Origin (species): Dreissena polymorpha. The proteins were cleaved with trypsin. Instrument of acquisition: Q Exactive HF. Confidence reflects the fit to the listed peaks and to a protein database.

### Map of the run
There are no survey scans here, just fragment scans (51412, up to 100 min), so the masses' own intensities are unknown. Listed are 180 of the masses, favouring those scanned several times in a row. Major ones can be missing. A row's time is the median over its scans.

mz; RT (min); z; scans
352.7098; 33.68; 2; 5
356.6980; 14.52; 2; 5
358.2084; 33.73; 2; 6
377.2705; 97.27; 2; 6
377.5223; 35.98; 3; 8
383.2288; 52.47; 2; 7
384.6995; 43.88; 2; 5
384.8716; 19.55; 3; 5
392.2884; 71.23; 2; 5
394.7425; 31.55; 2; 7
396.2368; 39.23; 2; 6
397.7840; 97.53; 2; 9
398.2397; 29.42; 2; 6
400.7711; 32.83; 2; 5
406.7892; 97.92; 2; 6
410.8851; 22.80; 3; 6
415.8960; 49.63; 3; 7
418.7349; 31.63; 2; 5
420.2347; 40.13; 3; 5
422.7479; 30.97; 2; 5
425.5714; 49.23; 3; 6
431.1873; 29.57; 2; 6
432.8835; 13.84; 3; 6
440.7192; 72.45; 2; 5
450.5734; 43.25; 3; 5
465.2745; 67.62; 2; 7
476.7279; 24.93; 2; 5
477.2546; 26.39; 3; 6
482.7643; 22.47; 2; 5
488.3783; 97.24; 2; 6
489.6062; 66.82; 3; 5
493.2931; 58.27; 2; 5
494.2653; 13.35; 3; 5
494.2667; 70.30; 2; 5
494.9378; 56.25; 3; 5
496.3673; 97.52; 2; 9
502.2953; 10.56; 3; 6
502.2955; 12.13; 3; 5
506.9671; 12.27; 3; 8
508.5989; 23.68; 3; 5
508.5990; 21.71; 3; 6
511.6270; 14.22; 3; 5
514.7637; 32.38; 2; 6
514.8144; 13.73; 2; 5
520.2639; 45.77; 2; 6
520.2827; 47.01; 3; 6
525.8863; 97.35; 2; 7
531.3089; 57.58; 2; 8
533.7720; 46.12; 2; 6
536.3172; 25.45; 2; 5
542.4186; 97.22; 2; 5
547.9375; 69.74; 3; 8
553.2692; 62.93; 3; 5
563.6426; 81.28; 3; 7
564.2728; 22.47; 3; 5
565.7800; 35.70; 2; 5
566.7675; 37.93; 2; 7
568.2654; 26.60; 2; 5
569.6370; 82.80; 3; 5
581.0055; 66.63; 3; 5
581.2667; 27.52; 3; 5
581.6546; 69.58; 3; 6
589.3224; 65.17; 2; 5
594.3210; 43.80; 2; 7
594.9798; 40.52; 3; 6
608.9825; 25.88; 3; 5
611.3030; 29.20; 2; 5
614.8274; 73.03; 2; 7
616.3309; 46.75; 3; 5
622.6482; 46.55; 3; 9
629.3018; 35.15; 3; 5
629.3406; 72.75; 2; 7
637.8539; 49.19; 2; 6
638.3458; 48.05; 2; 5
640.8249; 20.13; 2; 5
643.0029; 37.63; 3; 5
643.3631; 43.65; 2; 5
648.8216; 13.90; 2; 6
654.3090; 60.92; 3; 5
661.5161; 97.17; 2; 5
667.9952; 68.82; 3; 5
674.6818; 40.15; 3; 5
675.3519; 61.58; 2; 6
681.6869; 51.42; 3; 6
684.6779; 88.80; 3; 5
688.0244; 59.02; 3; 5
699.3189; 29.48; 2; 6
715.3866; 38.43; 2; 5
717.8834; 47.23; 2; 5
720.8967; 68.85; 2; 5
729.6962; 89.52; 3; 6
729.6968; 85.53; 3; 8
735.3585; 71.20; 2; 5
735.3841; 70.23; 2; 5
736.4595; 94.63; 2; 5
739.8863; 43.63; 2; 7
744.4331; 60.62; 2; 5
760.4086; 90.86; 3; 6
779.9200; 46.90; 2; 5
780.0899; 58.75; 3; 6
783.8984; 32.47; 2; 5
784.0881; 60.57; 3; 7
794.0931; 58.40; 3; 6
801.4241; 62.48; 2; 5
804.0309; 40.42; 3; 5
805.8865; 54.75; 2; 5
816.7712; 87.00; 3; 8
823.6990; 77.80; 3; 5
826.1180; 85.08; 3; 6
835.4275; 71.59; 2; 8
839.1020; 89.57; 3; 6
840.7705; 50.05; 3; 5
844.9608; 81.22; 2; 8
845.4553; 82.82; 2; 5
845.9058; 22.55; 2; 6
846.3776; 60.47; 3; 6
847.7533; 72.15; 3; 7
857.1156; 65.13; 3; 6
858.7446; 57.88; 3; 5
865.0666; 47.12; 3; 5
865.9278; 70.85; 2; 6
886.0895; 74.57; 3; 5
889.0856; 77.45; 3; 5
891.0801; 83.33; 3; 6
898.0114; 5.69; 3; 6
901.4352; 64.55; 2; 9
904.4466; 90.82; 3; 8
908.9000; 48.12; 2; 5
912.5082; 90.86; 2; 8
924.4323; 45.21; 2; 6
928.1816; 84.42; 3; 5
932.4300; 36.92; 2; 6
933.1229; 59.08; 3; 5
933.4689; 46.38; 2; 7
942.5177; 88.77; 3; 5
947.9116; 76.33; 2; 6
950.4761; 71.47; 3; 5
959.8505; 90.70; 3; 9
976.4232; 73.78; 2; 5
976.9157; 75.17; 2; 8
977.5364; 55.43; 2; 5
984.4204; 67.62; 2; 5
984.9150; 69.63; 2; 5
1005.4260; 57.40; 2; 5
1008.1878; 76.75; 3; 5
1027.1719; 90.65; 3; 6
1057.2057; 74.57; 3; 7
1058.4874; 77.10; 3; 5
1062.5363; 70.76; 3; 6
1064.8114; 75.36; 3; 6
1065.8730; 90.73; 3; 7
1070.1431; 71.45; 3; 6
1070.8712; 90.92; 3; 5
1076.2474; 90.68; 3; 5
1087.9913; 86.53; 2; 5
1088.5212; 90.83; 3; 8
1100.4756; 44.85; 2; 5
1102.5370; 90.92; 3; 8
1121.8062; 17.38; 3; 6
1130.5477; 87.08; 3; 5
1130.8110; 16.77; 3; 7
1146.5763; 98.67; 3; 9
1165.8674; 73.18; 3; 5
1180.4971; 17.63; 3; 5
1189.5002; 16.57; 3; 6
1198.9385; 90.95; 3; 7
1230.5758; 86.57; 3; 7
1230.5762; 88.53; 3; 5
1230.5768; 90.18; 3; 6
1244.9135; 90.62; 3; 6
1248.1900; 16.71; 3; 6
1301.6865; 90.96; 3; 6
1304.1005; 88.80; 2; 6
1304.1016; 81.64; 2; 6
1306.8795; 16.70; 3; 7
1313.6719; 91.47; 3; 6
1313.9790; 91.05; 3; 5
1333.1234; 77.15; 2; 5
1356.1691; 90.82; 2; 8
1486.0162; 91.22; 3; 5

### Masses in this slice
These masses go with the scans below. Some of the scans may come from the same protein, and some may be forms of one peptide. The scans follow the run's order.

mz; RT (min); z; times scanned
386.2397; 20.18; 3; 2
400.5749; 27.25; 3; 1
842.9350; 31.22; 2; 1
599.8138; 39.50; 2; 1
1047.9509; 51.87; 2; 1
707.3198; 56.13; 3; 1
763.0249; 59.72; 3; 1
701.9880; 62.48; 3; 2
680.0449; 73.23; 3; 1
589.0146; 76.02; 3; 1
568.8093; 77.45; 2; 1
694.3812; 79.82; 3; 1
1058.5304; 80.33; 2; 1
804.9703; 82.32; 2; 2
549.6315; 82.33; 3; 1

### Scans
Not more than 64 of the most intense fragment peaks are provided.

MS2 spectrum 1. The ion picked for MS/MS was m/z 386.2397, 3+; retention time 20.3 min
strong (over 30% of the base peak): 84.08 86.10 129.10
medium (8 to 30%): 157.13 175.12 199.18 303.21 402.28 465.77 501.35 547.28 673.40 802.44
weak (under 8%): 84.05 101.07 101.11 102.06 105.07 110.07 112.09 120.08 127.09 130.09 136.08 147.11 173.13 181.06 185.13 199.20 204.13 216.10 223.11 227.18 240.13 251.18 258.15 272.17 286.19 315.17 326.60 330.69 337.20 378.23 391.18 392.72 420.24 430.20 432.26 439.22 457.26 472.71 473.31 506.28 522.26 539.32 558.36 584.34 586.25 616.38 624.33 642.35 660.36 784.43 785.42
Annotated peaks:
mz,ion
84.05,E-H2O immonium
84.08,K-NH3 immonium
86.10,L/I immonium
101.11,K immonium
102.06,E immonium
112.09,R-NH3 immonium
175.12,y1
199.18,a2
227.18,b2
240.13,internal KE-H2O
251.18,y4 2+
258.15,internal KE
286.19,y2-NH3
303.21,y2
315.17,internal KEG
337.20,y6 2+
392.72,y7-H2O 2+
402.28,y3
430.20,internal KEGD
457.26,y8-NH3 2+
465.77,y8 2+
501.35,y4
616.38,y5
673.40,y6
784.43,y7-H2O
785.42,y7-NH3
802.44,y7
Peptide: LIKEGDVVKR, 99%
Protein: ATPase F1/V1/A1 complex alpha/beta subunit N-terminal domain-containing protein (DPMN_112924, A0A9D4KHA9)

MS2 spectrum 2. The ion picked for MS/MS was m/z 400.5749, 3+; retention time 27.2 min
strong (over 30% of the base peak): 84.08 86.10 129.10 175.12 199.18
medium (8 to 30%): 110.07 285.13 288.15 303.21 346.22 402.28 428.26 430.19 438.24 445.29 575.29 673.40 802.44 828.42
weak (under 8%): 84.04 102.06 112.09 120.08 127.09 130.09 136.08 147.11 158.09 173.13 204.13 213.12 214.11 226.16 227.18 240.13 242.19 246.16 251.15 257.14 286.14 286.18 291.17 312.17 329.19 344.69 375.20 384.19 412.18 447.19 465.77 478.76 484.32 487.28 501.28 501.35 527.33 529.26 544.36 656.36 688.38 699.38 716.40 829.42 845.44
Against scan 1, this peptide measures about 43.01 Da heavier. Shared peaks include that scan's b2 and y1. Moved by the same mass: scan 1's y2 to 346.22, y3 to 445.29, y4 to 544.36, y6 to 716.40, y7 to 845.44.
Annotated peaks:
mz,ion
84.04,E-H2O immonium
84.08,K-NH3 immonium
86.10,L/I immonium
102.06,E immonium
112.09,R-NH3 immonium
158.09,y1-NH3
175.12,y1
199.18,a2
227.18,b2
242.19,internal IK
329.19,y2-NH3
346.22,y2
428.26,y3-NH3
430.19,internal KEGD
445.29,y3
478.76,y8-NH3 2+
484.32,b4
487.28,y8 2+
527.33,y4-NH3
544.36,y4
656.36,b6
699.38,y6-NH3
716.40,y6
828.42,y7-NH3
845.44,y7
Peptide: LIKEGDVVK(carb)R, 90%
Protein: ATPase F1/V1/A1 complex alpha/beta subunit N-terminal domain-containing protein (DPMN_112924, A0A9D4KHA9)

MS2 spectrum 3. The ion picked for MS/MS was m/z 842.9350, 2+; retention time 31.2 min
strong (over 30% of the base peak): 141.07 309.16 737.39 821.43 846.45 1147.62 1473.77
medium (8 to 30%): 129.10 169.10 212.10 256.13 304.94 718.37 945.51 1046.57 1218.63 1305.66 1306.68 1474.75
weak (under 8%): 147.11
Annotated peaks:
mz,ion
129.10,y1-H2O
141.07,b1
147.11,y1
169.10,internal AP
212.10,b2
256.13,internal PAS
309.16,b3
718.37,y7
737.39,y16 2+
821.43,b9-H2O
846.45,y9
945.51,y10
1046.57,y11
1147.62,y12
1218.63,y13
1305.66,y14
1473.77,y16
Peptide: (carb)-PAPASATTVGAGRSPSSK, 70%
Protein: Protein transport protein Sec61 subunit beta (DPMN_067779, A0A9D4BLM1), if the peptide is right

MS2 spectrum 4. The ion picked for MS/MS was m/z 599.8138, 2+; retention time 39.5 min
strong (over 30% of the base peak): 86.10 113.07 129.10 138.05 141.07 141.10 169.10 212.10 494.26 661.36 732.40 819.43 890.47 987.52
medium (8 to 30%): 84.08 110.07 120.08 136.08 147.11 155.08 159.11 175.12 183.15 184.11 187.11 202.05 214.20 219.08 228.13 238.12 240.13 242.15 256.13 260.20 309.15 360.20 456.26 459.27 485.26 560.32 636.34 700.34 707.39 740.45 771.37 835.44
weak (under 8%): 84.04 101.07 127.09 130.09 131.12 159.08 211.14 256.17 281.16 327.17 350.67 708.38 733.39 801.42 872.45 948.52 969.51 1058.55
Annotated peaks:
mz,ion
113.07,a1
141.07,b1
141.10,internal AP-CO
159.08,internal AS
169.10,internal AP
175.12,y1
184.11,a2
212.10,b2
228.13,internal VGA
238.12,internal PAS-H2O
240.13,internal APA
256.13,internal PAS
281.16,a3
309.15,b3
327.17,internal APAS
360.20,y4
459.27,y5
485.26,y11-H2O 2+
494.26,y11 2+
560.32,y6
661.36,y7
732.40,y8
801.42,y9-H2O
819.43,y9
872.45,y10-H2O
890.47,y10
969.51,y11-H2O
987.52,y11
1058.55,y12
Peptide: (carb)-PAPASATTVGAGR, 85%
Protein: Protein transport protein Sec61 subunit beta (DPMN_067779, A0A9D4BLM1)

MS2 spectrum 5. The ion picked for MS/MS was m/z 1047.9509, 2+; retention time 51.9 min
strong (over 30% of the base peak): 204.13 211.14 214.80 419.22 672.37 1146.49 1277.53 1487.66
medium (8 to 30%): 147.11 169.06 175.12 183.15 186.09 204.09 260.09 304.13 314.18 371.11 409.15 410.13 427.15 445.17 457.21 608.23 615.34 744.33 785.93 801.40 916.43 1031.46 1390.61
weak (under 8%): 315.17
Annotated peaks:
mz,ion
147.11,y1
169.06,b2-NH3
183.15,internal PI-CO
186.09,b2
204.13,y2
211.14,internal PI
260.09,internal SGD
314.18,y3-H2O
315.17,y3-NH3
419.22,y4
427.15,b5-H2O
445.17,b5
457.21,internal PIMD
608.23,b6
615.34,y6
672.37,y7
744.33,y14 2+
801.40,y8
916.43,y9
1031.46,y10
1146.49,y11
1277.53,y12
1390.61,y13
1487.66,y14
Peptide: GQSGDYPIMDDDEGPVSQGK, 99%
Protein: Uncharacterized protein (DPMN_091589, A0A9D4R041)

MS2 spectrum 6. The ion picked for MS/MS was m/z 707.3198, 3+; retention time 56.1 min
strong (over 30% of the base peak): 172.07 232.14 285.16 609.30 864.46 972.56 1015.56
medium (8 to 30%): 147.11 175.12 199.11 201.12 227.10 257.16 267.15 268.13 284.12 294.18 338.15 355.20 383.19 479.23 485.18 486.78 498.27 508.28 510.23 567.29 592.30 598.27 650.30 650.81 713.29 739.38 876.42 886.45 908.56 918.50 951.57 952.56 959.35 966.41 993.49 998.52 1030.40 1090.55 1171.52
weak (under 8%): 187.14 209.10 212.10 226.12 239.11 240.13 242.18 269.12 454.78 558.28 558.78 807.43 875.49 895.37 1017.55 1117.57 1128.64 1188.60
Annotated peaks:
mz,ion
175.12,y1
209.10,b2
232.14,y2
284.12,internal DAP
338.15,b3
383.19,internal PEGV
485.18,b4
510.23,y4
598.27,b5
609.30,y5
713.29,b6
807.43,y7
864.46,y8
959.35,b8
993.49,y9
1030.40,b9
1090.55,y10
Peptide: AHEM(ox)IDMDAPEGVVVYDGR, 99%
Protein: Uncharacterized protein (DPMN_091589, A0A9D4R041)

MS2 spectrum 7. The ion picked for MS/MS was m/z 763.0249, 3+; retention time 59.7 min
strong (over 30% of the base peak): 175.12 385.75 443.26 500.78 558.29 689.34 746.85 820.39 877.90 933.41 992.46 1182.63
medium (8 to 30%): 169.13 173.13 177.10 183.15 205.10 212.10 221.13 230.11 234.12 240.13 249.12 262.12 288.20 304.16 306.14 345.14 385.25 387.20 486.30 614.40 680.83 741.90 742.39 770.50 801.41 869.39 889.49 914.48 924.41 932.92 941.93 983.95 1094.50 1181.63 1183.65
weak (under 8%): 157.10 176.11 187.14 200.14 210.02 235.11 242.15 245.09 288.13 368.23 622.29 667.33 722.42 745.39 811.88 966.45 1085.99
Annotated peaks:
mz,ion
157.10,b2
175.12,y1
177.10,internal GF-CO
205.10,internal GF
212.10,internal TQ-H2O
221.13,internal FT-CO
230.11,internal TQ
249.12,internal FT
288.13,internal GFT-H2O
288.20,y2
304.16,b3
306.14,internal GFT
345.14,internal TQD
368.23,y3-NH3
385.25,y3
385.75,y6 2+
387.20,b4-H2O
443.26,y7 2+
486.30,y4
500.78,y8 2+
558.29,y9 2+
614.40,y5
680.83,y11-NH3 2+
689.34,y11 2+
746.85,y12 2+
770.50,y6
811.88,y13-NH3 2+
820.39,y13 2+
869.39,y14-NH3 2+
877.90,y14 2+
932.92,y15-H2O 2+
933.41,y15-NH3 2+
941.93,y15 2+
983.95,y16-NH3 2+
992.46,y16 2+
1085.99,y18-NH3 2+
1094.50,y18 2+
Peptide: VGFTQDFDFDDDDRKTPLR, 99%
Protein: Disease resistance R13L4/SHOC-2-like LRR domain-containing protein (DPMN_183038, A0A9D4DFC6)

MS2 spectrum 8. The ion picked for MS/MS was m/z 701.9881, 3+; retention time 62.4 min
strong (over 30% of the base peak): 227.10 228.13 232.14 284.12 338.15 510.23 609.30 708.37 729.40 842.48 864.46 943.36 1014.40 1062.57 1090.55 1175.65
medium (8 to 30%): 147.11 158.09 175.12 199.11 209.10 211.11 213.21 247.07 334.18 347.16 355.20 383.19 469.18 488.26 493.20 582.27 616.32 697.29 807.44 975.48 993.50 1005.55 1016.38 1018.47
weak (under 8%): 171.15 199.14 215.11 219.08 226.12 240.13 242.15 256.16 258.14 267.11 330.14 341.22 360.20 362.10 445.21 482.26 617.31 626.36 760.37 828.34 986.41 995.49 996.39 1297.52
Relative to scan 6, the neutral mass is about 16.00 Da lighter. Recurring here: that scan's y1, y2, y4, y5, y7, y8, y9 and y10. Moved by the same mass: scan 6's b4 to 469.18, b5 to 582.27, b6 to 697.29, b8 to 943.36, b9 to 1014.40.
Annotated peaks:
mz,ion
158.09,y1-NH3
171.15,internal VV-CO
175.12,y1
199.11,internal PE-CO
199.14,internal VV
209.10,b2
215.11,y2-NH3
219.08,internal DM-CO
227.10,internal PE
232.14,y2
247.07,internal DM
256.16,internal GVV
267.11,internal HE
284.12,internal DAP
330.14,y3-NH3
338.15,b3
347.16,y3
362.10,internal DMD
383.19,internal PEGV
469.18,b4
482.26,internal PEGVV
493.20,y4-NH3
510.23,y4
582.27,b5
609.30,y5
697.29,b6
708.37,y6
807.44,y7
828.34,b7
864.46,y8
943.36,b8
975.48,y9-H2O
986.41,a9
993.50,y9
996.39,b9-H2O
1014.40,b9
1090.55,y10
1297.52,b12
Peptide: AHEMIDMDAPEGVVVYDGR, 99%
Protein: Uncharacterized protein (DPMN_091589, A0A9D4R041)

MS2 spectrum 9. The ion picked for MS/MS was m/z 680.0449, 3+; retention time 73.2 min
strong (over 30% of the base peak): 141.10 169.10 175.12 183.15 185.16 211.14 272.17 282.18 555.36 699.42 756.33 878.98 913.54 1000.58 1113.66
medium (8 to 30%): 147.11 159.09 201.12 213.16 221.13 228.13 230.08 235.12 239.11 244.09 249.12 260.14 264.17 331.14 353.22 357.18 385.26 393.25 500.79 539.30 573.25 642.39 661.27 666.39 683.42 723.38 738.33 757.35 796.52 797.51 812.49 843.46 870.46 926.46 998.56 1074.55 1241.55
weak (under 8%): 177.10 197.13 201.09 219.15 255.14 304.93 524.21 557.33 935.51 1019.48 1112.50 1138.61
Annotated peaks:
mz,ion
141.10,a2
169.10,b2
175.12,y1
183.15,internal PL-CO
201.12,internal LS
211.14,internal PL
228.13,internal NI
244.09,internal EN
264.17,b3-H2O
282.18,b3
353.22,b4
357.18,internal ENI
500.79,y9 2+
557.33,y10 2+
642.39,y5
699.42,y6
812.49,y7
843.46,y15 2+
870.46,y16-NH3 2+
878.98,y16 2+
913.54,y8
935.51,y17 2+
1000.58,y9
1113.66,y10
Peptide: APLASEENILSTLGPKLER, 99%
Protein: Uncharacterized protein (DPMN_091589, A0A9D4R041)

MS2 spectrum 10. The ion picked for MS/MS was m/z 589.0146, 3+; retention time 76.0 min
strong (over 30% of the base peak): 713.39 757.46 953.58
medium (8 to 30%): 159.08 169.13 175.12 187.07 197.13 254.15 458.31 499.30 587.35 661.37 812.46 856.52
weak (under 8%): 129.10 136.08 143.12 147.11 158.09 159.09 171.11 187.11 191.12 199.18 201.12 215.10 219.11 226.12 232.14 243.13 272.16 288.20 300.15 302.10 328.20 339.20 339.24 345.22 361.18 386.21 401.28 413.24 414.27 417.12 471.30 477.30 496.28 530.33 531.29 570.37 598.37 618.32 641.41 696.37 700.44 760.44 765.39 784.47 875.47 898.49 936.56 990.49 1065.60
Annotated peaks:
mz,ion
143.12,internal GL-CO
158.09,b3 2+
159.08,internal TG
169.13,internal VP-CO
171.11,internal GL
175.12,y1
187.11,internal VD-CO
197.13,internal VP
215.10,internal VD
232.14,y2
243.13,internal LE
254.15,internal PVG
300.15,internal GLE
328.20,y3-NH3
345.22,y3
386.21,b4
413.24,internal GLEL
458.31,y4
471.30,a5
477.30,y9 2+
496.28,internal PVGLE
499.30,b5
570.37,a6
587.35,y5
598.37,b6
696.37,b7-NH3
700.44,y6
713.39,b7
757.46,y7
784.47,a8
812.46,b8
856.52,y8
936.56,y9-NH3
953.58,y9
1065.60,b11
Peptide: RTGAIVDVPVGLELLGR, 99%
Protein: ATPase F1/V1/A1 complex alpha/beta subunit N-terminal domain-containing protein (DPMN_112924, A0A9D4KHA9)

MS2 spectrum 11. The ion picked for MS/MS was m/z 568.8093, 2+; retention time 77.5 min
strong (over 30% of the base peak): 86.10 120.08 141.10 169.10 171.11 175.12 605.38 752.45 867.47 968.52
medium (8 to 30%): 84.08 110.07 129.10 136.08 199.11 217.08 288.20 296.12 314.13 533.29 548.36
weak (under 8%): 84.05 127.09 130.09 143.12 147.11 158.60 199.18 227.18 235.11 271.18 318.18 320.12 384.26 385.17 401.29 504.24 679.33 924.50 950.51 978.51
Annotated peaks:
mz,ion
86.10,L/I immonium
120.08,F immonium
141.10,a2
169.10,b2
171.11,internal PT-CO
175.12,y1
199.11,internal PT
199.18,internal LL-CO
217.08,internal TD
227.18,internal LL
271.18,y2-NH3
288.20,y2
296.12,internal PTD-H2O
314.13,internal PTD
318.18,internal GFL
320.12,internal DFG
384.26,y3-NH3
385.17,b4
401.29,y3
533.29,y9 2+
548.36,y4
605.38,y5
752.45,y6
867.47,y7
950.51,y8-H2O
968.52,y8
Peptide: APTDFGFLLR, 99%
Protein: CRAL-TRIO domain-containing protein (DPMN_134843, A0A9D4G0U3)

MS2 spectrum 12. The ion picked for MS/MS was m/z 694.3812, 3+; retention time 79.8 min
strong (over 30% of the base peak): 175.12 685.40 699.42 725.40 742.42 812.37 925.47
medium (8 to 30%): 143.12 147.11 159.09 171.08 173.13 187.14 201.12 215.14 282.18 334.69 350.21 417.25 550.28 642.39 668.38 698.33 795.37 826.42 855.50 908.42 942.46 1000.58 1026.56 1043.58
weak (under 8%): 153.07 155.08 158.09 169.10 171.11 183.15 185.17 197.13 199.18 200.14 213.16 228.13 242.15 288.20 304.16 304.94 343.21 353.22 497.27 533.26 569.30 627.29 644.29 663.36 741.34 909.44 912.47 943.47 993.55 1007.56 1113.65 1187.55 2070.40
Relative to scan 9, the neutral mass is about 43.01 Da heavier. Recurring here: that scan's b2, b3, b4 and y1. Shifted by that mass: scan 9's y5 to 685.40, y6 to 742.42, y7 to 855.50, y9 to 1043.58.
Annotated peaks:
mz,ion
143.12,internal LG-CO
155.08,internal GP
158.09,y1-NH3
169.10,b2
171.11,internal LG
173.13,internal LS-CO
175.12,y1
187.14,internal TL-CO
197.13,internal TL-H2O
200.14,internal NI-CO
201.12,internal LS
215.14,internal TL
228.13,internal NI
282.18,b3
304.16,y2
334.69,y5-NH3 2+
343.21,y5 2+
353.22,b4
417.25,y3
569.30,b6
668.38,y5-NH3
685.40,y5
698.33,b7
725.40,y6-NH3
742.42,y6
795.37,b8-NH3
812.37,b8
855.50,y7
908.42,b9-NH3
925.47,b9
1026.56,y9-NH3
1043.58,y9
Peptide: APLASEENILSTLGPK(carb)LER, 90%
Protein: Uncharacterized protein (DPMN_091589, A0A9D4R041)

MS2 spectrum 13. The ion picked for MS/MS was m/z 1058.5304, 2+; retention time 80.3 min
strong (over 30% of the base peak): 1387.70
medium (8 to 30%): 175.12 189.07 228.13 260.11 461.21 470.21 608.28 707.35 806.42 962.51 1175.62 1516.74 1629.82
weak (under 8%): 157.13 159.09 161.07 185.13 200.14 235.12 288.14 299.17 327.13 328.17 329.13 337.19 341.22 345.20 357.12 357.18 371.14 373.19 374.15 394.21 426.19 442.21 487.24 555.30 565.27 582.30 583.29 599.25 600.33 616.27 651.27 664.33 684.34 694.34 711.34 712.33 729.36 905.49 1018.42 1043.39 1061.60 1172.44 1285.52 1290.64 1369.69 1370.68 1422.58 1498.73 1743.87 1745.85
Annotated peaks:
mz,ion
157.13,internal AL-CO
161.07,a1
175.12,y1
185.13,internal AL
200.14,internal LN-CO
228.13,internal LN
260.11,b2
299.17,internal ALN
327.13,internal PDN
341.22,internal LNL
345.20,a3
357.18,internal NLE
373.19,b3
461.21,y4
470.21,b4-NH3
487.24,b4
582.30,b5-H2O
583.29,b5-NH3
608.28,y5
707.35,y6
712.33,b6-NH3
729.36,b6
806.42,y7
905.49,y8
962.51,y9
1175.62,y11
1290.64,y12
1369.69,y13-H2O
1370.68,y13-NH3
1387.70,y13
1498.73,y14-H2O
1516.74,y14
1629.82,y15
1743.87,y16
Peptide: M(cam)ALNLEPDNVGVVVFGNDR, 80%; (cam)-MALNLEPDNVGVVVFGNDR, 10%
Protein: ATPase F1/V1/A1 complex alpha/beta subunit N-terminal domain-containing protein (DPMN_112924, A0A9D4KHA9)

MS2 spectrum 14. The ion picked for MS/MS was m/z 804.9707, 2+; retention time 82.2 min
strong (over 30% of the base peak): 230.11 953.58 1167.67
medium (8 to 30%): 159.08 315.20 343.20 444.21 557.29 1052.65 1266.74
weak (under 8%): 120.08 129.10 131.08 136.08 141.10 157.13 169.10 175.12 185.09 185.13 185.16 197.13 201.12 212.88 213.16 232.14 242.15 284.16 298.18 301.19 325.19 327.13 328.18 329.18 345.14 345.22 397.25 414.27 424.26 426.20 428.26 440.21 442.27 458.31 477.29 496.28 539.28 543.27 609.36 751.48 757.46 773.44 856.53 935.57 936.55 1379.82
Compared with scan 10, the neutral mass is about 156.10 Da lighter. Shared peaks include that scan's y1, y2, y3, y4, y7, y8, y9 and y9 2+. Moved by the same mass: scan 10's b4 to 230.11 (b3 here), b5 to 343.20 (b4 here), b6 to 442.27 (b5 here), b7 to 557.29 (b6 here).
Annotated peaks:
mz,ion
131.08,a2
157.13,internal AI-CO
159.08,b2
175.12,y1
185.13,internal AI
185.16,internal IV-CO
197.13,internal VP
213.16,internal IV
230.11,b3
232.14,y2
242.15,internal GAI
315.20,a4
325.19,b4-H2O
328.18,internal IVD
343.20,b4
345.22,y3
414.27,a5
424.26,b5-H2O
442.27,b5
458.31,y4
477.29,y9 2+
496.28,internal PVGLE
539.28,b6-H2O
557.29,b6
609.36,internal PVGLEL
757.46,y7
856.53,y8
935.57,y9-H2O
936.55,y9-NH3
953.58,y9
1052.65,y10
1167.67,y11
1266.74,y12
1379.82,y13
Peptide: TGAIVDVPVGLELLGR, 99%
Protein: ATPase F1/V1/A1 complex alpha/beta subunit N-terminal domain-containing protein (DPMN_112924, A0A9D4KHA9)

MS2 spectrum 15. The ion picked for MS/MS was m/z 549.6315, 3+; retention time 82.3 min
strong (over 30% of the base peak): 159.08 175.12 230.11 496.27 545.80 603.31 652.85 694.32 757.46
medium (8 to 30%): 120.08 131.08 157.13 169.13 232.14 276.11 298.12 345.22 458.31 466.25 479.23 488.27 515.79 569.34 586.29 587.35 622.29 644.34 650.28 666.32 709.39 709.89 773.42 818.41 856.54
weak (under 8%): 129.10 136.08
Against scan 14, this peptide measures about 37.95 Da heavier. The peaks in common include that scan's b2, b3, y1, y2, y3, y4, y7 and y8.
Annotated peaks:
mz,ion
131.08,a2
159.08,b2
175.12,y1
230.11,b3
232.14,y2
345.22,y3
458.31,y4
569.34,y5-H2O
587.35,y5
603.31,y11 2+
644.34,y12-NH3 2+
652.85,y12 2+
666.32,a7
694.32,b7
709.39,y13 2+
709.89,y13 2+ isotope
757.46,y7
773.42,y15 2+
856.54,y8
Peptide: TGAIVDVPVGLELLGR, carrying a calcium ion in place of two protons (+37.947 Da) at an undetermined site, 90%
Protein: ATPase F1/V1/A1 complex alpha/beta subunit N-terminal domain-containing protein (DPMN_112924, A0A9D4KHA9)

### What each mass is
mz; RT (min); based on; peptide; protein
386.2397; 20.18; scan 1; LIKEGDVVKR; ATPase F1/V1/A1 complex alpha/beta subunit N-terminal domain-containing protein (A0A9D4KHA9)
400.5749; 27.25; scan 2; LIKEGDVVK(carb)R; ATPase F1/V1/A1 complex alpha/beta subunit N-terminal domain-containing protein (A0A9D4KHA9)
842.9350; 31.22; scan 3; (carb)-PAPASATTVGAGRSPSSK (uncertain); Protein transport protein Sec61 subunit beta (A0A9D4BLM1), if the peptide is right
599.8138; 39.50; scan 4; (carb)-PAPASATTVGAGR; Protein transport protein Sec61 subunit beta (A0A9D4BLM1)
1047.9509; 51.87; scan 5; GQSGDYPIMDDDEGPVSQGK; Uncharacterized protein (A0A9D4R041)
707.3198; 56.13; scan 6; AHEM(ox)IDMDAPEGVVVYDGR; Uncharacterized protein (A0A9D4R041)
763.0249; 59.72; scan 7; VGFTQDFDFDDDDRKTPLR; Disease resistance R13L4/SHOC-2-like LRR domain-containing protein (A0A9D4DFC6)
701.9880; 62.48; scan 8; AHEMIDMDAPEGVVVYDGR; Uncharacterized protein (A0A9D4R041)
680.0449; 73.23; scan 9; APLASEENILSTLGPKLER; Uncharacterized protein (A0A9D4R041)
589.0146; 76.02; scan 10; RTGAIVDVPVGLELLGR; ATPase F1/V1/A1 complex alpha/beta subunit N-terminal domain-containing protein (A0A9D4KHA9)
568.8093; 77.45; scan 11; APTDFGFLLR; CRAL-TRIO domain-containing protein (A0A9D4G0U3)
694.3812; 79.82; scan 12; APLASEENILSTLGPK(carb)LER; Uncharacterized protein (A0A9D4R041)
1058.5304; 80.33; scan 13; M(cam)ALNLEPDNVGVVVFGNDR (site uncertain); ATPase F1/V1/A1 complex alpha/beta subunit N-terminal domain-containing protein (A0A9D4KHA9)
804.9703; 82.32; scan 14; TGAIVDVPVGLELLGR; ATPase F1/V1/A1 complex alpha/beta subunit N-terminal domain-containing protein (A0A9D4KHA9)
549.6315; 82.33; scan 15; TGAIVDVPVGLELLGR + a calcium ion in place of two protons (+37.947 Da) (site open); ATPase F1/V1/A1 complex alpha/beta subunit N-terminal domain-containing protein (A0A9D4KHA9)

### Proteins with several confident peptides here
- Scans 1, 2, 10, 13, 14 and 15: 4 peptides of ATPase F1/V1/A1 complex alpha/beta subunit N-terminal domain-containing protein (DPMN_112924, A0A9D4KHA9). These scans cover residues 1-45 of its 68 residues.
- Scans 5, 6, 8, 9 and 12: 3 peptides of Uncharacterized protein (DPMN_091589, A0A9D4R041). These scans cover residues 673-692, 714-732 and 851-869 of its 910 residues.